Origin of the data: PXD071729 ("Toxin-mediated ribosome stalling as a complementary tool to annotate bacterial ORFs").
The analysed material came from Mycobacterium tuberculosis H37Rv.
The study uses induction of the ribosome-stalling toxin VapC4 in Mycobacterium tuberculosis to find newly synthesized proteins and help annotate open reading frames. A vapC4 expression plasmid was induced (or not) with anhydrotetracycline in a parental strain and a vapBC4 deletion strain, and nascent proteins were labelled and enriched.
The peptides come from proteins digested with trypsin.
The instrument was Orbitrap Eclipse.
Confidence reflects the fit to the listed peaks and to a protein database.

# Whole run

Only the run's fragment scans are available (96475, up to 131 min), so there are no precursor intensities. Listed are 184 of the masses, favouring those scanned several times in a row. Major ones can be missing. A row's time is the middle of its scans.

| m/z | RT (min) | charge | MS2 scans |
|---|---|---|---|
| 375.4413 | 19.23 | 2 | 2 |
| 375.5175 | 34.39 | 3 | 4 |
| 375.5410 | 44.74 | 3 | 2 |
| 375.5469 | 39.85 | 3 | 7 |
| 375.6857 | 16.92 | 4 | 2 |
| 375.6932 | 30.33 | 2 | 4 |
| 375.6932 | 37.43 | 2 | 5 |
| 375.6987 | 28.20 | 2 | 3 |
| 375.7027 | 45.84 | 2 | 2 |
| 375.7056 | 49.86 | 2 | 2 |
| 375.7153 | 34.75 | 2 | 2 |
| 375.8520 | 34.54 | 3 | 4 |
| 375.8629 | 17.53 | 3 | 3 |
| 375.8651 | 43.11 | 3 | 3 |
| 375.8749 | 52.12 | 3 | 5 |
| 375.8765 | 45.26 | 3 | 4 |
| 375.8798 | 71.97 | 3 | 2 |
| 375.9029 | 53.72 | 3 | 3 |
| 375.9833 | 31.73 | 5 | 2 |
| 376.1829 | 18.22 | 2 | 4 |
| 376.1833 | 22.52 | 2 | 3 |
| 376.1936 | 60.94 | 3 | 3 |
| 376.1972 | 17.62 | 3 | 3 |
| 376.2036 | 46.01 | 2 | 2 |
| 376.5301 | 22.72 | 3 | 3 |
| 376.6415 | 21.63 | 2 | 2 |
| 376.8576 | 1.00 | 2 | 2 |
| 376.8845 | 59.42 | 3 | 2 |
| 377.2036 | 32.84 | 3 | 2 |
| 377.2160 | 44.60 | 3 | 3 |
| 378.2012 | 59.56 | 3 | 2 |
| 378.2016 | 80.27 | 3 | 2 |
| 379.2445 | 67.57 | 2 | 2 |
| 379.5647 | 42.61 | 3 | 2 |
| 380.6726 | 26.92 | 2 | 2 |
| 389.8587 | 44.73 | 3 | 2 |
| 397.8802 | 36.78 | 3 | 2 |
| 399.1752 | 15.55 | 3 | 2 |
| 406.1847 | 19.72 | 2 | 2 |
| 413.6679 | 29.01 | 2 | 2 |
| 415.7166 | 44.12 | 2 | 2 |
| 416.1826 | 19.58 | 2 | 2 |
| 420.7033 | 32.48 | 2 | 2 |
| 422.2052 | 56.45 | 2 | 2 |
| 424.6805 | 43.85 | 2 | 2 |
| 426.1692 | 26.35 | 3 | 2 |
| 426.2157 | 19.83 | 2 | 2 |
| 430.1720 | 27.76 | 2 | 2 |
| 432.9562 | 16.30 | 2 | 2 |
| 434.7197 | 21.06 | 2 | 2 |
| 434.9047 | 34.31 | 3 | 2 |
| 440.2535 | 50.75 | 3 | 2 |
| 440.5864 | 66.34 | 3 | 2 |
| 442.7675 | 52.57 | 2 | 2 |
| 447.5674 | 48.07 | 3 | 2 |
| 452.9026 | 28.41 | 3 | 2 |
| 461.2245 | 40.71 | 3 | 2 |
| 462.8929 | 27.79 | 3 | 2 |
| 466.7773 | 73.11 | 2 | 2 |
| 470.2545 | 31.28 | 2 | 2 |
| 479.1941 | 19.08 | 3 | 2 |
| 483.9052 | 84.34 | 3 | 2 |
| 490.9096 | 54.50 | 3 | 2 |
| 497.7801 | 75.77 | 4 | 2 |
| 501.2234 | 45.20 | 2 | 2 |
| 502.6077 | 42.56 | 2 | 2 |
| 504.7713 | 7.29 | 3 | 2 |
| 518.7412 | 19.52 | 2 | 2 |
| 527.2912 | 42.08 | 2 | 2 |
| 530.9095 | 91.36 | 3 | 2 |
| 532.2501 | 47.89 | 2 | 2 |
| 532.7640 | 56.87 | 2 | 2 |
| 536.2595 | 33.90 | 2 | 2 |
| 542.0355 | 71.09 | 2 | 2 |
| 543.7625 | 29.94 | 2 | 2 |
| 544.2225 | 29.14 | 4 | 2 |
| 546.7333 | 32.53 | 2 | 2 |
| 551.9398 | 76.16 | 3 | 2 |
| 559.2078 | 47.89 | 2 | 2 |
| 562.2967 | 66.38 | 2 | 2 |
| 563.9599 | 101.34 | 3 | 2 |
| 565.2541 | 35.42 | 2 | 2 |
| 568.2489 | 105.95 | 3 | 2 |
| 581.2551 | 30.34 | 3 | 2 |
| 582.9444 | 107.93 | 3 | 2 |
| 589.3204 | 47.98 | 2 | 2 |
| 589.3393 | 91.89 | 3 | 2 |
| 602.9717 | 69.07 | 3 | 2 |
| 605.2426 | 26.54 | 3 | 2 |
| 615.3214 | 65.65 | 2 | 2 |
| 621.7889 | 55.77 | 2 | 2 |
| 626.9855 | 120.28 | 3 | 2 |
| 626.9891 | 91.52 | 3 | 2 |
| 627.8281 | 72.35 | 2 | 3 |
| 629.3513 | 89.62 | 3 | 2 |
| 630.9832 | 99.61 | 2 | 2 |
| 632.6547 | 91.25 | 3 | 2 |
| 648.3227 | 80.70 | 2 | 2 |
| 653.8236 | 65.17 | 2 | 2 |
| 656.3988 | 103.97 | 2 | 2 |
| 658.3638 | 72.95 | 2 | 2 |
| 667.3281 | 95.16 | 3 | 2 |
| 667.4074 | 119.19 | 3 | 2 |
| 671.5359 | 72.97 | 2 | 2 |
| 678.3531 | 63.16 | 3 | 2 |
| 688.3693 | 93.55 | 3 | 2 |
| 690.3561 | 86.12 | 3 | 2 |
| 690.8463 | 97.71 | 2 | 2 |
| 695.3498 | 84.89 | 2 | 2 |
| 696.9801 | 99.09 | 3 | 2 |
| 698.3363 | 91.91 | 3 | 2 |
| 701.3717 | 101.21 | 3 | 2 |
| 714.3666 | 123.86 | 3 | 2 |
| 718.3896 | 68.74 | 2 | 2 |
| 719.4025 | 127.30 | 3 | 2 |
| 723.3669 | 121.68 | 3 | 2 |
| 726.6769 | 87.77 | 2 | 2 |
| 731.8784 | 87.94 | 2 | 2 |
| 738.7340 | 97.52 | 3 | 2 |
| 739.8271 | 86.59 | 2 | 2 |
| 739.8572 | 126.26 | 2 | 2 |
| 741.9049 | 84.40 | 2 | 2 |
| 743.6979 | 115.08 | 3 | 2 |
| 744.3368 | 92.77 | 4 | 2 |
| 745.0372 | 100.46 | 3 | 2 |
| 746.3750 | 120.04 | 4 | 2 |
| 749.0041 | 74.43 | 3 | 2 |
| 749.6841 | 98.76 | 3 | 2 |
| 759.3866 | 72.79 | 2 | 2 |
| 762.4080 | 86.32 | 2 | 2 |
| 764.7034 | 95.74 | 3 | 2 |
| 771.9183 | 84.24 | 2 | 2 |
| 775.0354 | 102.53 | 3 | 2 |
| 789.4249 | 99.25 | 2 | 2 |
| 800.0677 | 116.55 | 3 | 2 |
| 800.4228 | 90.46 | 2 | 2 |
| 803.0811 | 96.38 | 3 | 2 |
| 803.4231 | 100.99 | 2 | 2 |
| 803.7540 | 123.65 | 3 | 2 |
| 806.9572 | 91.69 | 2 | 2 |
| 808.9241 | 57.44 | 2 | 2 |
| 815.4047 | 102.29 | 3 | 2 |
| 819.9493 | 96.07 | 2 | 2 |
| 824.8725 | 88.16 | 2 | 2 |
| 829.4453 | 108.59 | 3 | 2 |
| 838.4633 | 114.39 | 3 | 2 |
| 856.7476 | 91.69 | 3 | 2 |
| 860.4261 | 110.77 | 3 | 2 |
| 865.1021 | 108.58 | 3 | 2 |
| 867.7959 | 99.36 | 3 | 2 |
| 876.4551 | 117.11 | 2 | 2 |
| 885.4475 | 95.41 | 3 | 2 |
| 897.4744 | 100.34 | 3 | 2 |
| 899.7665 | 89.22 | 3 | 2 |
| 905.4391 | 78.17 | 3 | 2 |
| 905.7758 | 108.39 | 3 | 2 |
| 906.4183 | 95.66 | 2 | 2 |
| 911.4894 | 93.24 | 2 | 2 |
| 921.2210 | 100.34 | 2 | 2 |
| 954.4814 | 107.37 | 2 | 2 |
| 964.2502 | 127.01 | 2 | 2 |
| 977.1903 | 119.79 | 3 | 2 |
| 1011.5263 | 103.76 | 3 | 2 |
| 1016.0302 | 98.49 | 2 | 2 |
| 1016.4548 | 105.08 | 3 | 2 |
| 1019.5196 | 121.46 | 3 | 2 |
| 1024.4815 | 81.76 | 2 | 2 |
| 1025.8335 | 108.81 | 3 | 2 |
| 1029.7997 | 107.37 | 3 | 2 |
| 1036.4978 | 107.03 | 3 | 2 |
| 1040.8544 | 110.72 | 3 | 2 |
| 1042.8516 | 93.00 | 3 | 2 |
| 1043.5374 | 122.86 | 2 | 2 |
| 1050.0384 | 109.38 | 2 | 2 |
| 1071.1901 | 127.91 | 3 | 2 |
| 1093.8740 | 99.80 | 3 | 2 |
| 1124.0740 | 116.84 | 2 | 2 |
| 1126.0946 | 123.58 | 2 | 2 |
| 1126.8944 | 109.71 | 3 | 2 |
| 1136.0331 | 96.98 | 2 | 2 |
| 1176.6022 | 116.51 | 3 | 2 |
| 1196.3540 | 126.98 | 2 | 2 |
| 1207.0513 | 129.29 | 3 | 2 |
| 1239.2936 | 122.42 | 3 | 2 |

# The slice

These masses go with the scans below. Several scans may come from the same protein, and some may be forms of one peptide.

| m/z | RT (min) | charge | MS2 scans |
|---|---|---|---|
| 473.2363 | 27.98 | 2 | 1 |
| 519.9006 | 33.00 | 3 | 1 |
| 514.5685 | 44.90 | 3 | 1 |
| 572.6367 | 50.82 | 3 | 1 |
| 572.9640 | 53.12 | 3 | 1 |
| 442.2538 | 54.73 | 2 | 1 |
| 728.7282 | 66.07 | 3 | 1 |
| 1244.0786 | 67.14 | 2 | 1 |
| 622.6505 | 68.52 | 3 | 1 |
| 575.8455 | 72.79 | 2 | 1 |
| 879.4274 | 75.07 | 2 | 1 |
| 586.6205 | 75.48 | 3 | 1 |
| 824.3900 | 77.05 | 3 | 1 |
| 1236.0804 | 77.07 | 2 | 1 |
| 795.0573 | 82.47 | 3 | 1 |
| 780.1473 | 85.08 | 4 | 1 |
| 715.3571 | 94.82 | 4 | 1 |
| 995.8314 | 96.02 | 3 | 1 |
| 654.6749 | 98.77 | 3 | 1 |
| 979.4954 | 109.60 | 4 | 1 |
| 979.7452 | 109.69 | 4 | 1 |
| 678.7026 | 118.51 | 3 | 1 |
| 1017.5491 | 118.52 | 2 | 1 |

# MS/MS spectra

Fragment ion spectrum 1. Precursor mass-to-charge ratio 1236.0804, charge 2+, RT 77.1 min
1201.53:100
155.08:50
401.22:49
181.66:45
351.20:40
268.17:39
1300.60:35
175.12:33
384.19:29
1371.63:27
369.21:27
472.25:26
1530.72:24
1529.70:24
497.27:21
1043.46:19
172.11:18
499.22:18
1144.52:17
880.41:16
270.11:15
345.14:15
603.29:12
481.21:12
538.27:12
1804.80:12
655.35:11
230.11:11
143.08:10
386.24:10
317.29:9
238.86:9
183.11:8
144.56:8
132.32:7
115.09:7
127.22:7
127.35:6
Best hit: AASDPGLTQTGTAVGTYNYMAPER 0.99
Fragment assignments: 115.09 is a2, 143.08 is b2, 155.08 is int(PG), 175.12 is y1, 230.11 is b3, 268.17 is int(PGL), 270.11 is int(DPG), 345.14 is b4, 369.21 is int(PGLT), 384.19 is y3-17, 401.22 is y3, 472.25 is y4, 481.21 is b6-18, 497.27 is int(PGLTQ), 499.22 is b6, 603.29 is y5, 880.41 is y7, 1043.46 is y8, 1144.52 is y9, 1201.53 is y10, 1300.60 is y11, 1371.63 is y12, 1529.70 is y14

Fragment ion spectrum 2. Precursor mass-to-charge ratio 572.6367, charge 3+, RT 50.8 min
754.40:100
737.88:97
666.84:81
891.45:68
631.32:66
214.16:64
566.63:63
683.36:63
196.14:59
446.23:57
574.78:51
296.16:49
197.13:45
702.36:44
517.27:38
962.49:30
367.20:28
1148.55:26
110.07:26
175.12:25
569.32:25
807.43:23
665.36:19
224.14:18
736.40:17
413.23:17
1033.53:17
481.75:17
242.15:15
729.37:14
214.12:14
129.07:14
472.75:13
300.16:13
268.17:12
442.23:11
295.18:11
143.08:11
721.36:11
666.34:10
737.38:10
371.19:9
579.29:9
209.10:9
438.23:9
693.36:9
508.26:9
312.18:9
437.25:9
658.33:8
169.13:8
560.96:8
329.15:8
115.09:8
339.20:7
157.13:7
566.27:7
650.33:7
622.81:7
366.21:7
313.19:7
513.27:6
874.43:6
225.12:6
Best hit: QIAAALDAAHANGVTHR 0.99
Fragment assignments: 110.07 is imm. H, 115.09 is int(AA-28), 143.08 is int(AA), 175.12 is y1, 209.10 is int(AH), 214.12 is int(AAA), 214.16 is a2, 224.14 is b2-18, 225.12 is b2-17, 242.15 is b2, 295.18 is b3-18, 296.16 is b3-17, 300.16 is int(ALD), 312.18 is y2, 313.19 is b3, 366.21 is b4-18, 367.20 is b4-17, 371.19 is int(AALD), 413.23 is y3, 437.25 is b5-18, 438.23 is b5-17, 446.23 is y8^2, 472.75 is b10-18^2, 566.27 is y11-17^2, 566.63 is prec-18^3, 569.32 is y5, 574.78 is y11^2, 622.81 is y12-17^2, 631.32 is y12^2, 658.33 is y13-17^2, 665.36 is b7-18, 666.34 is b7-17, 666.84 is y13^2, 693.36 is y14-18^2, 702.36 is y14^2, 729.37 is y15-17^2, 736.40 is b8-18, 737.38 is b8-17, 737.88 is y15^2, 807.43 is b9-18, 874.43 is y8-17, 891.45 is y8, 1148.55 is y11

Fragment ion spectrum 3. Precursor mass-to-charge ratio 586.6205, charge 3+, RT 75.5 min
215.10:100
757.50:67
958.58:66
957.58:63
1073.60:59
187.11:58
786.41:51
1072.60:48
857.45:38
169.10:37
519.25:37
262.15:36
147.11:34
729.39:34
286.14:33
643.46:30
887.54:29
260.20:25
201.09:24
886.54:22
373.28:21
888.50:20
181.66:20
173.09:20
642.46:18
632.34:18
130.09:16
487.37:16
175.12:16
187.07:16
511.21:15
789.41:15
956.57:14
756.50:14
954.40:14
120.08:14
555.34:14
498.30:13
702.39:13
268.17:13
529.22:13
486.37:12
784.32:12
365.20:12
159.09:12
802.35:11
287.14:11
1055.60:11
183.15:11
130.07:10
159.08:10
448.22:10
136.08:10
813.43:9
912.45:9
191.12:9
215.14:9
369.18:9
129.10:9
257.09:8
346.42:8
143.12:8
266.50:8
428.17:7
Best hit: WSPGDSATVAGPLAADSR 0.99
Fragment assignments: 159.09 is imm. W, 175.12 is y1, 262.15 is y2, 365.20 is y7^2, 448.22 is y4, 519.25 is y5, 632.34 is y6, 729.39 is y7, 784.32 is b8-18, 786.41 is y8, 802.35 is b8, 857.45 is y9

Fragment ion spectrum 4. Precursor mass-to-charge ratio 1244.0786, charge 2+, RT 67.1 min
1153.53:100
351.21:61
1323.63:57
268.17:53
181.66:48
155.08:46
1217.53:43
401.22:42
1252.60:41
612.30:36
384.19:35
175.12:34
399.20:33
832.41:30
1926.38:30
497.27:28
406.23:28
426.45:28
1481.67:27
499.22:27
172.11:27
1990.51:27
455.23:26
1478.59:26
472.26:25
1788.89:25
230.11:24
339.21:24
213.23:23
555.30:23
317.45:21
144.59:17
Relative to scan 1, this peptide measures about 16.00 Da heavier. Shared peaks include that scan's b3, b6, y1, y3 and y4. Moved by the same mass: that scan's y10 to 1217.53.
Best hit: AASDPGLTQTGTAVGTYNYM[Oxidation]APER 0.90
Fragment assignments: 175.12 is y1, 230.11 is b3, 268.17 is int(PGL), 384.19 is y3-17, 401.22 is y3, 455.23 is y4-17, 472.26 is y4, 499.22 is b6, 612.30 is b7, 1153.53 is y10-64, 1217.53 is y10

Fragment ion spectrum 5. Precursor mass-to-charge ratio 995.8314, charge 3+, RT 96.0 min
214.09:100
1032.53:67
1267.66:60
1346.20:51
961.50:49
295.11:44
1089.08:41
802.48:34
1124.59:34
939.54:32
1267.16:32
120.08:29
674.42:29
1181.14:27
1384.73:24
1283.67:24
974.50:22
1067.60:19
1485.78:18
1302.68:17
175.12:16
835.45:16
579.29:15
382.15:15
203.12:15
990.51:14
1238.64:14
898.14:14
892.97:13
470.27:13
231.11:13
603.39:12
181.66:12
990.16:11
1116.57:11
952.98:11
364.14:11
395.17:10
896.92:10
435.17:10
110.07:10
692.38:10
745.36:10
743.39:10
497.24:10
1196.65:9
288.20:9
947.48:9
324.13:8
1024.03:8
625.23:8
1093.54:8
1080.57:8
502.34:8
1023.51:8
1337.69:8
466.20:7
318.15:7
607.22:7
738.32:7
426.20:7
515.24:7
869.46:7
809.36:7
Best hit: FM[Oxidation]SAGDLAIAAHDALTTSEQHQATTILR 0.99
Fragment assignments: 110.07 is imm. H, 120.08 is imm. F, 175.12 is y1, 231.11 is b2-64, 288.20 is y2, 295.11 is b2, 318.15 is b3-64, 324.13 is int(AHD), 364.14 is b3-18, 382.15 is b3, 395.17 is int(EQH), 435.17 is b4-18, 470.27 is y8^2, 502.34 is y4, 603.39 is y5, 607.22 is b6-18, 625.23 is b6, 674.42 is y6, 738.32 is b7, 743.39 is y13^2, 745.36 is b8-64, 802.48 is y7, 809.36 is b8, 835.45 is y15^2, 892.97 is y16^2, 939.54 is y8, 952.98 is y17-17^2, 961.50 is y17^2, 974.50 is prec-64^3, 990.16 is prec-17^3, 1023.51 is y19-18^2, 1024.03 is y19-17^2, 1032.53 is y19^2, 1067.60 is y9, 1080.57 is y20-17^2, 1089.08 is y20^2, 1124.59 is y21^2, 1181.14 is y22^2, 1196.65 is y10, 1238.64 is y23^2, 1267.16 is y24^2, 1267.66 is y24^2 M+1, 1283.67 is y11, 1302.68 is y25^2, 1337.69 is y26-17^2, 1346.20 is y26^2, 1384.73 is y12, 1485.78 is y13

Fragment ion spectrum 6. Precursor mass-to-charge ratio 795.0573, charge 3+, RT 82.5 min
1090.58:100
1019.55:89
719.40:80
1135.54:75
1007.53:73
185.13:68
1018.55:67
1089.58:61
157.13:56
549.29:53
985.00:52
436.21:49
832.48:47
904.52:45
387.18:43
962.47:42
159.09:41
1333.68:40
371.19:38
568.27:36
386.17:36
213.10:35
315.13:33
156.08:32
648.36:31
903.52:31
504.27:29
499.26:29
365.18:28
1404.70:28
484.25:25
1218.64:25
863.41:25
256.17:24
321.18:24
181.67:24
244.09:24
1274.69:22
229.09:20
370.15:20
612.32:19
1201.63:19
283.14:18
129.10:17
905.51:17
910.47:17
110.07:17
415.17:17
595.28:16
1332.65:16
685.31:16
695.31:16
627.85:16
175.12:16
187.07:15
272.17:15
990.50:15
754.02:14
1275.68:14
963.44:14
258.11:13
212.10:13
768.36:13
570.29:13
Best hit: GGNWPSQTGHSPAVPNALQASLGH 0.90
Fragment assignments: 110.07 is imm. H, 156.08 is y1, 159.09 is imm. W, 213.10 is y2, 229.09 is b3, 283.14 is int(PNA), 387.18 is a4, 415.17 is b4, 484.25 is y5, 504.27 is y10^2, 595.28 is y6-17, 612.32 is y6, 910.47 is y9, 985.00 is y20^2, 990.50 is y10-17, 1007.53 is y10, 1089.58 is y11-17, 1274.69 is y13

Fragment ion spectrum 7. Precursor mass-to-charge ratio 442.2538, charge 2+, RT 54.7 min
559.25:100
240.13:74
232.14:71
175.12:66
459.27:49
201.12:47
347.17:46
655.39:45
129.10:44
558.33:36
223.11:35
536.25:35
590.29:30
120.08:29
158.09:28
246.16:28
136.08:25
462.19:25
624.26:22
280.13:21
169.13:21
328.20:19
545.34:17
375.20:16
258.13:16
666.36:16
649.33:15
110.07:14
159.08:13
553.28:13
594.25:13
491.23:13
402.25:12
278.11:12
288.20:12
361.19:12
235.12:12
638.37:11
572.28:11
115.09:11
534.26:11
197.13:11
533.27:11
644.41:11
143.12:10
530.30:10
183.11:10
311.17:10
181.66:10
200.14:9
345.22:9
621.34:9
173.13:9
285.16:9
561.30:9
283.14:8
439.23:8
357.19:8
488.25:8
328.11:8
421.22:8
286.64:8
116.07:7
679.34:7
Best hit: DLPVNVAR 0.99
Fragment assignments: 158.09 is y1-17, 175.12 is y1, 201.12 is a2, 246.16 is y2, 285.16 is int(NVA), 311.17 is int(PVN), 328.20 is y6^2, 345.22 is y3, 459.27 is y4, 558.33 is y5, 638.37 is y6-17, 655.39 is y6
Likely interfering peptide: KFYNLTPDDGR, charge 3, m/z 442.56; its peaks: 232.14 is y2, 347.17 is y3, 439.23 is b3, 462.19 is y4, 553.28 is b4, 559.25 is y5, 666.36 is b5

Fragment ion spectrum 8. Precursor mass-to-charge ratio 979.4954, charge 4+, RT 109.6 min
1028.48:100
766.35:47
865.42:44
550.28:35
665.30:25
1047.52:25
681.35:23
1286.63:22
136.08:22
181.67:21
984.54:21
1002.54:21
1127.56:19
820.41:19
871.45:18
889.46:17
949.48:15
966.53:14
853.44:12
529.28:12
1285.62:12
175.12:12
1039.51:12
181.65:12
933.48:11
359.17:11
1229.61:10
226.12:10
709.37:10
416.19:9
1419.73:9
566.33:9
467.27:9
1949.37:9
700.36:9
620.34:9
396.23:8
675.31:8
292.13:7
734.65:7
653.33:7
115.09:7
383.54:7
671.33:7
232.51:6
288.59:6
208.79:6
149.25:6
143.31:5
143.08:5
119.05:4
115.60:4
Best hit: LATGSTGTTVLPFNGLYQPQGLAVDGAGTVYVTDFNNR 0.90
Fragment assignments: 136.08 is imm. Y, 175.12 is y1, 226.12 is int(QP), 359.17 is int(PFN), 396.23 is int(PQGL), 416.19 is int(PFNG), 467.27 is int(PQGLA), 529.28 is int(PFNGL), 550.28 is y4, 566.33 is int(PQGLAV), 665.30 is y5, 671.33 is b8-18, 766.35 is y6, 865.42 is y7, 871.45 is b10-18, 984.54 is b11-18, 1002.54 is b11, 1028.48 is y8, 1047.52 is y20^2, 1127.56 is y9, 1285.62 is y11

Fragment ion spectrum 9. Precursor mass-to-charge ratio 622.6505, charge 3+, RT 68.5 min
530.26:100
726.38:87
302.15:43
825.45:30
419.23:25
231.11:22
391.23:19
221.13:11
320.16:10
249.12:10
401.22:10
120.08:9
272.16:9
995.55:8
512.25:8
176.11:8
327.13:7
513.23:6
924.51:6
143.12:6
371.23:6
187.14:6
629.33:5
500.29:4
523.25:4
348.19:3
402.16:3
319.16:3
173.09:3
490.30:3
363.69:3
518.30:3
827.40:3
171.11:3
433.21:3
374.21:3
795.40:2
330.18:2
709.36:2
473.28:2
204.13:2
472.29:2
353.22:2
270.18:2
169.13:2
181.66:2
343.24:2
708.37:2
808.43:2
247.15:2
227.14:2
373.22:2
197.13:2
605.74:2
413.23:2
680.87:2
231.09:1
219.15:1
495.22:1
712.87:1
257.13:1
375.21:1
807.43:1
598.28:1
Best hit: no reliable match
Part of the spectrum fits: FTAVVPVPNDGK, charge 2, m/z 622.34; its peaks: 204.13 is y2, 249.12 is b2, 319.16 is y3, 320.16 is b3, 419.23 is b4, 433.21 is y4, 518.30 is b5, 530.26 is y5, 629.33 is y6, 726.38 is y7, 825.45 is y8, 924.51 is y9, 995.55 is y10

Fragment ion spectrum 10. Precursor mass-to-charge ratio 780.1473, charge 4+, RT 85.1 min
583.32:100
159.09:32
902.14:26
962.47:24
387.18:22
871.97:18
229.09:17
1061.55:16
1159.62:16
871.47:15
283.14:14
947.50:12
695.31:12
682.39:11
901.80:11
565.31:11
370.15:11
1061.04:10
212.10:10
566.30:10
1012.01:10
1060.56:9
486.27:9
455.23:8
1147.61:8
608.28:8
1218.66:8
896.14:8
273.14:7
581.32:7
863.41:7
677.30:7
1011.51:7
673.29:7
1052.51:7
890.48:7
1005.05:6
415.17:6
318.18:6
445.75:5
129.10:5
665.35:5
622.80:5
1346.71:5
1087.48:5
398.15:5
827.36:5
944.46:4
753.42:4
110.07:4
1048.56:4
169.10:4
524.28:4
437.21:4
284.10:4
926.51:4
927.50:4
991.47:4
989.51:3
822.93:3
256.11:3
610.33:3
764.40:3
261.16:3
Relative to scan 6, this peptide measures about 734.41 Da heavier. Recurring here: that scan's b3 and b4. Moved by the same mass, divided by the ion's charge: that scan's y1 to 890.48 (y9 here), y2 to 947.50 (y10 here), y5 to 1218.66 (y13 here), y6 to 1346.71 (y14 here), y10^2 to 871.47 (y18^2 here).
Best hit: GGNWPSQTGHSPAVPNALQASLGHAVPPAGNK 0.99
Fragment assignments: 110.07 is imm. H, 129.10 is y1-18, 159.09 is imm. W, 169.10 is int(PA), 212.10 is int(PN), 229.09 is b3, 261.16 is y2, 283.14 is int(PNA), 318.18 is y3, 387.18 is a4, 398.15 is b4-17, 415.17 is b4, 437.21 is int(PPAGN), 445.75 is y9^2, 486.27 is y5, 524.28 is int(PNALQ), 565.31 is y12-18^2, 566.30 is y6-17, 581.32 is y18^3, 583.32 is y6, 665.35 is y14-17^2, 682.39 is y7, 753.42 is y8, 822.93 is y17^2, 871.47 is y18^2, 871.97 is y18^2 M+1, 890.48 is y9, 901.80 is y28^3, 902.14 is y28^3 M+1, 947.50 is y10, 1005.05 is y21^2, 1048.56 is y22^2, 1147.61 is y12, 1218.66 is y13, 1346.71 is y14

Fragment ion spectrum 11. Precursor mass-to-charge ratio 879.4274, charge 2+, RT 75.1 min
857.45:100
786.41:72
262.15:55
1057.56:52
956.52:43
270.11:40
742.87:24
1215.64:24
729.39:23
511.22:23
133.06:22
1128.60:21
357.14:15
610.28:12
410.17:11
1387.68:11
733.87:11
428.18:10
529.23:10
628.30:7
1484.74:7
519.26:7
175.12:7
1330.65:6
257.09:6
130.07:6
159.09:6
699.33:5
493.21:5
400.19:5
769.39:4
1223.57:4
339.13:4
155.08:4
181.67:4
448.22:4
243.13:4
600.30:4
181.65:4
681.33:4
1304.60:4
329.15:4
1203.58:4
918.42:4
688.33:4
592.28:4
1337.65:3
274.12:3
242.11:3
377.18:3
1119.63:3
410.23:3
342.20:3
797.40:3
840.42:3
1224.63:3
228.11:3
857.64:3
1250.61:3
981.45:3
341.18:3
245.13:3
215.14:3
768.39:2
Same neutral mass as scan 3, at another charge and at about the same time. Recurring here: that scan's y1, y2, y4, y5, y7, y8 and y9.
Best hit: WSPGDSATVAGPLAADSR 0.99
Fragment assignments: 155.08 is int(PG), 159.09 is imm. W, 175.12 is y1, 242.11 is int(SPG), 245.13 is y2-17, 262.15 is y2, 270.11 is int(PGD), 274.12 is b2, 357.14 is int(SPGD), 377.18 is y3, 428.18 is int(PGDSA), 448.22 is y4, 519.26 is y5, 529.23 is int(PGDSAT), 729.39 is y7, 733.87 is y16-18^2, 742.87 is y16^2, 769.39 is y8-17, 786.41 is y8, 840.42 is y9-17, 857.45 is y9, 956.52 is y10, 1057.56 is y11, 1128.60 is y12, 1215.64 is y13, 1330.65 is y14, 1387.68 is y15, 1484.74 is y16
Likely interfering peptide: IEVITGDITEPDTAER, charge 2, m/z 879.94; its peaks: 243.13 is b2, 342.20 is b3, 688.33 is y6, 918.42 is y8, 1304.60 is y12

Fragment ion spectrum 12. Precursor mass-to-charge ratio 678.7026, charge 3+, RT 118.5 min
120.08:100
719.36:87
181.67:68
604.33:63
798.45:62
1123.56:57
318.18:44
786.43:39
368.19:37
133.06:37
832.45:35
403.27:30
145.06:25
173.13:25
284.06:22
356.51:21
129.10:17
Best hit: IGFLPAAQLGSFLDGTADLK 0.90
Fragment assignments: 120.08 is imm. F, 129.10 is y1-18, 318.18 is b3, 368.19 is int(PAAQ), 604.33 is y6, 719.36 is y7, 798.45 is b8, 832.45 is y8, 1123.56 is y11

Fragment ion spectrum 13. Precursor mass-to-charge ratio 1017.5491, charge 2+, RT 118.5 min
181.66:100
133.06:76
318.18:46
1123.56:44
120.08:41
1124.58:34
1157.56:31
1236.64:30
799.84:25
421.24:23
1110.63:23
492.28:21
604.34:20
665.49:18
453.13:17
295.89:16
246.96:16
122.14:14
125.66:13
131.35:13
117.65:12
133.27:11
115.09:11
Same neutral mass as scan 12, at another charge and at about the same time. Shared peaks include scan 12's b3, y6 and y11.
Best hit: IGFLPAAQLGSFLDGTADLK 0.60
Fragment assignments: 120.08 is imm. F, 318.18 is b3, 604.34 is y6, 1123.56 is y11, 1236.64 is y12

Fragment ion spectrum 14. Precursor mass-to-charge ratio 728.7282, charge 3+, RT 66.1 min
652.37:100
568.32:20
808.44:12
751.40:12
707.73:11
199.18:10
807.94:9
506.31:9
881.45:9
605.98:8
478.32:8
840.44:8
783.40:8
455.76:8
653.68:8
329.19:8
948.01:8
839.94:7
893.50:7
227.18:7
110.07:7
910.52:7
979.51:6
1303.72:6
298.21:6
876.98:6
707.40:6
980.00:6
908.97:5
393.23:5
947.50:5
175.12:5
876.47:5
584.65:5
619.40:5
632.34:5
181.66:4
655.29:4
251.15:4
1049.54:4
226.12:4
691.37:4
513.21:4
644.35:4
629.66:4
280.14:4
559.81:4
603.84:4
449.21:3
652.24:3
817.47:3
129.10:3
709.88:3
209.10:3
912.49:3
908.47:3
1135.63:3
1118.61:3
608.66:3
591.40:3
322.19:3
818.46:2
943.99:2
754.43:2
Best hit: LIAAHLM[Oxidation]DPAPQPSQLRPGR 0.99
Fragment assignments: 110.07 is imm. H, 175.12 is y1, 199.18 is a2, 209.10 is int(AH), 226.12 is int(PQ), 227.18 is b2, 251.15 is int(HL), 280.14 is int(AAH), 298.21 is b3, 322.19 is int(AHL), 329.19 is y3, 393.23 is int(IAAH), 455.76 is y8^2, 478.32 is a5, 506.31 is b5, 513.21 is int(HLM[Oxidation]D), 559.81 is y10-17^2, 568.32 is y10^2, 591.40 is a6, 603.84 is y11^2, 619.40 is b6, 629.66 is y17^3, 652.37 is y12^2, 707.40 is prec-64^3, 707.73 is prec-64^3 M+1, 709.88 is y13^2, 751.40 is y14-64^2, 783.40 is y14^2, 807.94 is y15-64^2, 808.44 is y15-64^2 M+1, 839.94 is y15^2, 840.44 is y15^2 M+1, 876.47 is y16-64^2, 876.98 is y16-64^2 M+1, 881.45 is b8, 893.50 is y8-17, 908.47 is y16^2, 908.97 is y16^2 M+1, 910.52 is y8, 943.99 is y17^2, 947.50 is y18-64^2, 948.01 is y18-64^2 M+1, 979.51 is y18^2, 1049.54 is b10, 1118.61 is y10-17, 1135.63 is y10, 1303.72 is y12

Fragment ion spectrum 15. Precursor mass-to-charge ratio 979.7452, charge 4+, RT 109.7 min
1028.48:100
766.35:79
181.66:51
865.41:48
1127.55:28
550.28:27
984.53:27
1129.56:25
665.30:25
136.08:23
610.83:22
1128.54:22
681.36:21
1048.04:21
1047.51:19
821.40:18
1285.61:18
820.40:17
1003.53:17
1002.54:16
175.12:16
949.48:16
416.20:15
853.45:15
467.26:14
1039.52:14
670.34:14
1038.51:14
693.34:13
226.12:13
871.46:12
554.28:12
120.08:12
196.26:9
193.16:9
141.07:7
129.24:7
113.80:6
Best hit: LATGSTGTTVLPFNGLYQPQGLAVDGAGTVYVTDFNNR isolated at M+1 0.75 or LATGSTGTTVLPFN[Deamidated]GLYQPQGLAVDGAGTVYVTDFNNR 0.15
The 1 Da shift has two readings: isotope or deamidation.
Fragment assignments for the first candidate: 120.08 is imm. F, 136.08 is imm. Y, 175.12 is y1, 226.12 is int(QP), 416.20 is int(PFNG), 467.26 is int(PQGLA), 550.28 is y4, 665.30 is y5, 766.35 is y6, 865.41 is y7, 871.46 is b10-18, 984.53 is b11-18, 1002.54 is b11, 1028.48 is y8, 1038.51 is y20-18^2, 1047.51 is y20^2, 1127.55 is y9, 1285.61 is y11

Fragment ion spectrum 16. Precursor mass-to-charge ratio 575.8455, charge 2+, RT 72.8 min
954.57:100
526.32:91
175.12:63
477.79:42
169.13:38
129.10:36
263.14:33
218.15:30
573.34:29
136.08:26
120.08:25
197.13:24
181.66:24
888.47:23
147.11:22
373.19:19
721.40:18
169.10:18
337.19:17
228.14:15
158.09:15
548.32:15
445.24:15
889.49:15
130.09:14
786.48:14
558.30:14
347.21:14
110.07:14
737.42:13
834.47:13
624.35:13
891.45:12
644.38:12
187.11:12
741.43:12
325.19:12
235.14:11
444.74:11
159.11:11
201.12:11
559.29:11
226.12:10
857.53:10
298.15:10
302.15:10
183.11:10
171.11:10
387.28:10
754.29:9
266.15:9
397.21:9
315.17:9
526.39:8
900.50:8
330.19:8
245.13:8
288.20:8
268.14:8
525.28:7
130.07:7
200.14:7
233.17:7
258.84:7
Best hit: VPPALDQVIAK 0.99
Fragment assignments: 129.10 is y1-18, 130.09 is y1-17, 147.11 is y1, 169.13 is a2, 197.13 is b2, 200.14 is y2-18, 201.12 is y2-17, 218.15 is y2, 266.15 is int(PPA), 347.21 is b4-18, 397.21 is int(PALD), 477.79 is y9^2, 525.28 is int(PALDQ), 526.32 is y10^2, 721.40 is b7, 786.48 is y7, 857.53 is y8, 954.57 is y9

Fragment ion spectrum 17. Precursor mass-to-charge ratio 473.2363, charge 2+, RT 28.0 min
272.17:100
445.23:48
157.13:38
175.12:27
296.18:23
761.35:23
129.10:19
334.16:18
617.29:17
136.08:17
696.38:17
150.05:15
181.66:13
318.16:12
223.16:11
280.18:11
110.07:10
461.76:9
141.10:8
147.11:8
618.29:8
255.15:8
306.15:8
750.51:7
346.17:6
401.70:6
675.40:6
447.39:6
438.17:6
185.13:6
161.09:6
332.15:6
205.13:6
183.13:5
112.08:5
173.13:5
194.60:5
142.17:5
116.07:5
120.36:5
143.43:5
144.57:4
Best hit: AITSADDPR 0.90
Fragment assignments: 157.13 is a2, 175.12 is y1, 185.13 is b2, 255.15 is y2-17, 272.17 is y2, 761.35 is y7

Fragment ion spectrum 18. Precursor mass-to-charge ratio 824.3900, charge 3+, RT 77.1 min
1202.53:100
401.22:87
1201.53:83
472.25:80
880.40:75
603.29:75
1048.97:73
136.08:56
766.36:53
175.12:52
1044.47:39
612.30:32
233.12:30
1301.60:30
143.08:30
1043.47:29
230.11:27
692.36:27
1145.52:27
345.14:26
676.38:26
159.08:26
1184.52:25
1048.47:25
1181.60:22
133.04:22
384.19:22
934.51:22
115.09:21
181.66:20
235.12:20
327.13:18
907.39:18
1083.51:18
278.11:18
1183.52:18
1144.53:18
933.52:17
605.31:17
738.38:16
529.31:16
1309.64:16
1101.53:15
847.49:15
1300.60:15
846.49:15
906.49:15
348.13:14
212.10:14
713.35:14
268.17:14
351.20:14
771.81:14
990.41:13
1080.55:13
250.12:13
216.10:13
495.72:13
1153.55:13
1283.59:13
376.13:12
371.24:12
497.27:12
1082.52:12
Same neutral mass as scan 1, in a different charge state and at about the same time. Shared peaks include scan 1's y1, y3, y4, y5, y7, y8, y10 and y11.
Best hit: AASDPGLTQTGTAVGTYNYMAPER 0.99
Fragment assignments: 115.09 is a2, 136.08 is imm. Y, 143.08 is b2, 175.12 is y1, 212.10 is b3-18, 230.11 is b3, 250.12 is int(YN-28), 268.17 is int(PGL), 278.11 is int(YN), 327.13 is b4-18, 345.14 is b4, 384.19 is y3-17, 401.22 is y3, 472.25 is y4, 497.27 is int(PGLTQ), 603.29 is y5, 612.30 is b7, 713.35 is b8, 766.36 is y6, 880.40 is y7, 1043.47 is y8, 1082.52 is b12-18, 1083.51 is b12-17, 1153.55 is b13-18, 1183.52 is y10-18, 1184.52 is y10-17, 1201.53 is y10, 1202.53 is y10 M+1, 1300.60 is y11, 1309.64 is b15-18
Likely interfering peptide: TGGC[Carbamidomethyl]PEDC[Carbamidomethyl]HFC[Carbamidomethyl]SQSGLFASPVR, charge 3, m/z 823.68; its peaks: 159.08 is b2, 216.10 is b3, 371.24 is y3, 376.13 is b4, 529.31 is y5, 676.38 is y6, 846.49 is y8, 933.52 is y9

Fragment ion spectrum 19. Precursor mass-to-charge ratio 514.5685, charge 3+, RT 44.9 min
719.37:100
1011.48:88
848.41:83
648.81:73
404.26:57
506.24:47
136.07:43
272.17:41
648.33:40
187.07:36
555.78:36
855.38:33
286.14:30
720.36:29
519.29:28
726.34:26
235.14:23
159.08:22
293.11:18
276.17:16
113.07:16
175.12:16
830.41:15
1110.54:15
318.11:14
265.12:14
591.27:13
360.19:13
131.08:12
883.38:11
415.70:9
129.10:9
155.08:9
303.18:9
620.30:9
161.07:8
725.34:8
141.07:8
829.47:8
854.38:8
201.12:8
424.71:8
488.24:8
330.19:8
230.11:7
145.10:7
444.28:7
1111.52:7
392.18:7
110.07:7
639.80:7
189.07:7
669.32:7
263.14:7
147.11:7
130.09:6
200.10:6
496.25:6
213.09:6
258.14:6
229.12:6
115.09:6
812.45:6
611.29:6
Best hit: GGMGEVYEAEDTRK 0.99
Fragment assignments: 129.10 is y1-18, 130.09 is y1-17, 136.07 is imm. Y, 147.11 is y1, 159.08 is int(GE-28), 161.07 is int(GM-28), 187.07 is int(GE), 189.07 is int(GM), 201.12 is int(EV-28), 229.12 is int(EV), 235.14 is int(VY-28), 263.14 is int(VY), 265.12 is int(YE-28), 286.14 is int(GEV), 293.11 is int(YE), 318.11 is int(MGE), 360.19 is y6^2, 392.18 is int(EVY), 404.26 is y3, 415.70 is y7-18^2, 424.71 is y7^2, 506.24 is y8^2, 519.29 is y4, 555.78 is y9^2, 611.29 is y10-18^2, 620.30 is y10^2, 639.80 is y11-18^2, 648.33 is y5, 648.81 is y11^2, 719.37 is y6, 830.41 is y7-18, 848.41 is y7, 1011.48 is y8, 1110.54 is y9

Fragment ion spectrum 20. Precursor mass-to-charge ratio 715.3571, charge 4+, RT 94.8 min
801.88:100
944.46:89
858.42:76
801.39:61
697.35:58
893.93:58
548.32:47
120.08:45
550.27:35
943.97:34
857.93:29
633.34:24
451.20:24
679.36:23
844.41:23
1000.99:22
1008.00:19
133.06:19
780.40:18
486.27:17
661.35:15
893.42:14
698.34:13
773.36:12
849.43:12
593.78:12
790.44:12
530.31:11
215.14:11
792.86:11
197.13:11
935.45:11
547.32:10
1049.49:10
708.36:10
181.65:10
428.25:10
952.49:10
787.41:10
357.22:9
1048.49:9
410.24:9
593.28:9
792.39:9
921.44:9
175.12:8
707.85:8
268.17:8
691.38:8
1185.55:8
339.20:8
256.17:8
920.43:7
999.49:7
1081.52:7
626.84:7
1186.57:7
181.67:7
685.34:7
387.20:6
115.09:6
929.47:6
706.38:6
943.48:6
Best hit: LTEPHIVPIHDYGEINGQFFVEM[Oxidation]R isolated at M+1 0.85 or LTEPHIVPIHDYGEIN[Deamidated]GQFFVEM[Oxidation]R 0.15
The 1 Da shift has two readings: isotope or deamidation.
Fragment assignments for the first candidate: 120.08 is imm. F, 175.12 is y1, 197.13 is b2-18, 215.14 is b2, 387.20 is y3-64, 451.20 is y3, 486.27 is y4-64, 550.27 is y4, 626.84 is b11^2, 633.34 is y5-64, 691.38 is b6, 780.40 is y6-64, 790.44 is b7, 792.39 is b14-18^2, 801.39 is b14^2, 844.41 is y6, 857.93 is b15^2, 920.43 is y15-18^2, 943.48 is b17^2

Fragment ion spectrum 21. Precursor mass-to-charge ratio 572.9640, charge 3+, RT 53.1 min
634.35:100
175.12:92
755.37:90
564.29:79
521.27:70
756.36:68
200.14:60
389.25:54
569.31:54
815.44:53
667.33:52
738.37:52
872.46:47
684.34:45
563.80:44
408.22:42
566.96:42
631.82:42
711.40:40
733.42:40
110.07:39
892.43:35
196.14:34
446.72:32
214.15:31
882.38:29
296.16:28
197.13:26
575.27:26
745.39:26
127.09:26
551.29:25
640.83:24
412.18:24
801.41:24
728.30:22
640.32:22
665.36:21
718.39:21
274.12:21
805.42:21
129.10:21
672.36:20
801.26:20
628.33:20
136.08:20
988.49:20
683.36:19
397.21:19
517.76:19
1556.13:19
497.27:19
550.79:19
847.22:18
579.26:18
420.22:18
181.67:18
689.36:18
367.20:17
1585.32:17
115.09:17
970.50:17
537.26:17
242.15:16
Against scan 2, this peptide measures about 0.98 Da heavier. Recurring here: scan 2's b2, y1 and y5. Moved by the same mass, divided by the ion's charge: scan 2's y8 to 892.43, y8^2 to 446.72, y11^2 to 575.27, y12^2 to 631.82, y13^2 to 667.33.
Best hit: QIAAALDAAHAN[Deamidated]GVTHR 0.99
Fragment assignments: 110.07 is imm. H, 175.12 is y1, 214.15 is a2, 242.15 is b2, 296.16 is b3-17, 367.20 is b4-17, 446.72 is y8^2, 517.76 is y10^2, 551.29 is y5-18, 566.96 is prec-18^3, 569.31 is y5, 575.27 is y11^2, 631.82 is y12^2, 665.36 is b7-18, 667.33 is y13^2, 683.36 is b7, 684.34 is y6, 738.37 is y15^2, 755.37 is y7, 892.43 is y8

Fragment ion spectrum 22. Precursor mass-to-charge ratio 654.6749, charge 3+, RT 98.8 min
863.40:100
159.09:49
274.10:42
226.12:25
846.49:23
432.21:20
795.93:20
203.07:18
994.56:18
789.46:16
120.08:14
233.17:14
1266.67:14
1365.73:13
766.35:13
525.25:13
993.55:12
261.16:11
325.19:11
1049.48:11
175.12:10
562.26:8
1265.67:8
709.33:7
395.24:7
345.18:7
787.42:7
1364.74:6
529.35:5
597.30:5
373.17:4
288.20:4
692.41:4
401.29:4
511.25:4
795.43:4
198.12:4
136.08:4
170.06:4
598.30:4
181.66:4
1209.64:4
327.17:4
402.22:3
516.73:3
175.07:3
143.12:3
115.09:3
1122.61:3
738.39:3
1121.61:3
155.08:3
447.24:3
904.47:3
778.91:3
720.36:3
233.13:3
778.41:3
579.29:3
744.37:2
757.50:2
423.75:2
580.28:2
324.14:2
Best hit: SDAVPQVGSQFGPYQLLR 0.99
Fragment assignments: 120.08 is imm. F, 136.08 is imm. Y, 175.07 is a2, 175.12 is y1, 203.07 is b2, 274.10 is b3, 288.20 is y2, 325.19 is int(VPQ), 345.18 is a4, 373.17 is b4, 395.24 is y6^2, 401.29 is y3, 423.75 is y7^2, 529.35 is y4, 580.28 is b6-18, 597.30 is int(PQVGSQ), 692.41 is y5, 738.39 is y13-17^2, 789.46 is y6, 795.43 is y14^2, 846.49 is y7, 993.55 is y8, 1121.61 is y9, 1122.61 is y9 M+1, 1265.67 is y11, 1364.74 is y12
Likely interfering peptide: FLWPGFGENSR, charge 2, m/z 655.32; its peaks: 261.16 is b2, 447.24 is b3, 562.26 is y5, 709.33 is y6, 766.35 is y7, 863.40 is y8, 1049.48 is y9

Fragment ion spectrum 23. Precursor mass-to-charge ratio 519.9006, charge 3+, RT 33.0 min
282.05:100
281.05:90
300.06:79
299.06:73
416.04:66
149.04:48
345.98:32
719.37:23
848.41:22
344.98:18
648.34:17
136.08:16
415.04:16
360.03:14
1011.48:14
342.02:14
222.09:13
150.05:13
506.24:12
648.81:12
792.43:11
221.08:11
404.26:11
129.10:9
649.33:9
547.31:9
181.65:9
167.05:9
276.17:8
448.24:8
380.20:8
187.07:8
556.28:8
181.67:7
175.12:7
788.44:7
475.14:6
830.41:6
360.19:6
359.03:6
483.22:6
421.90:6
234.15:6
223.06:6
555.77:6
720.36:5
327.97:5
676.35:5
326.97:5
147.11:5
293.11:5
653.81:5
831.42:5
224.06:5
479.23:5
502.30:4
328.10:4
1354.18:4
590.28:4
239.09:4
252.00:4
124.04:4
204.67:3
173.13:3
Compared with scan 19, the neutral mass is about 16.00 Da heavier. The peaks in common include scan 19's y5, y6, y6^2, y7, y8, y8^2, y9^2 and y11^2.
Best hit: GGM[Oxidation]GEVYEAEDTRK 0.99
Fragment assignments: 129.10 is y1-18, 136.08 is imm. Y, 147.11 is y1, 360.19 is y6^2, 404.26 is y3, 483.22 is b6-64, 506.24 is y8^2, 555.77 is y9^2, 556.28 is y9^2 M+1, 648.34 is y5, 648.81 is y11^2, 719.37 is y6, 830.41 is y7-18, 848.41 is y7, 1011.48 is y8

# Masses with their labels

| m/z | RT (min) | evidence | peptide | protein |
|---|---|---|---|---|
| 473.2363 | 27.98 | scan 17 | AITSADDPR | thiE |
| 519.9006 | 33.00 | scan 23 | GGM[Oxidation]GEVYEAEDTRK | pknD |
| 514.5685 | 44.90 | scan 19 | GGMGEVYEAEDTRK | pknD |
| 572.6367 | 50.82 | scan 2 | QIAAALDAAHANGVTHR | pknD |
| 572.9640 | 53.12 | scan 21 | QIAAALDAAHAN[Deamidated]GVTHR | pknD |
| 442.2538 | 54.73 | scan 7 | DLPVNVAR | thiE |
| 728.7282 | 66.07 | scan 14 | LIAAHLM[Oxidation]DPAPQPSQLRPGR | pknD |
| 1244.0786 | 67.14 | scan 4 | AASDPGLTQTGTAVGTYNYM[Oxidation]APER | pknD |
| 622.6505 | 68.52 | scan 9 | unknown | - |
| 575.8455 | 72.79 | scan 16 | VPPALDQVIAK | pknD |
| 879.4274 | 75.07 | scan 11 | WSPGDSATVAGPLAADSR | pknD |
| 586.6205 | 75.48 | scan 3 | WSPGDSATVAGPLAADSR | pknD |
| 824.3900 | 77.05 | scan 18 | AASDPGLTQTGTAVGTYNYMAPER | pknD |
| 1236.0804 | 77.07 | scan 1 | AASDPGLTQTGTAVGTYNYMAPER | pknD |
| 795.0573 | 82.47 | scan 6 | GGNWPSQTGHSPAVPNALQASLGH | pknD |
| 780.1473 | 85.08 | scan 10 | GGNWPSQTGHSPAVPNALQASLGHAVPPAGNK | pknD |
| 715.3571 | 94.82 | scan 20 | LTEPHIVPIHDYGEINGQFFVEM[Oxidation]R isolated at M+1 | pknD |
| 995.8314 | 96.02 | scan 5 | FM[Oxidation]SAGDLAIAAHDALTTSEQHQATTILR | pknD |
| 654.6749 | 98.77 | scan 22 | SDAVPQVGSQFGPYQLLR | pknD |
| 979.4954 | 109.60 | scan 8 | LATGSTGTTVLPFNGLYQPQGLAVDGAGTVYVTDFNNR | pknD |
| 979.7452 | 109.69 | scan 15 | LATGSTGTTVLPFNGLYQPQGLAVDGAGTVYVTDFNNR isolated at M+1 (uncertain) | pknD |
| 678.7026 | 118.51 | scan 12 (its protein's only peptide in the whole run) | IGFLPAAQLGSFLDGTADLK | csm4 (rests on one peptide) |
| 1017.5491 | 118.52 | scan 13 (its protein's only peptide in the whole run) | IGFLPAAQLGSFLDGTADLK (uncertain) | csm4, if the peptide is right (rests on one peptide) |

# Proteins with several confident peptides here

- Scans 1, 2, 3, 4, 5, 6, 8, 10, 11, 14, 15, 16, 18, 19, 20, 21, 22 and 23: 12 peptides of Serine/threonine-protein kinase PknD (pknD, P9WI79). These scans cover residues 2-19, 24-37, 70-93, 121-137, 162-185, 222-252, 262-289, 327-376 and 453-490 of its 664 residues.
- Scans 7 and 17: 2 peptides of Thiamine-phosphate synthase (thiE, P9WG75). These scans cover residues 101-108 and 200-208 of its 222 residues.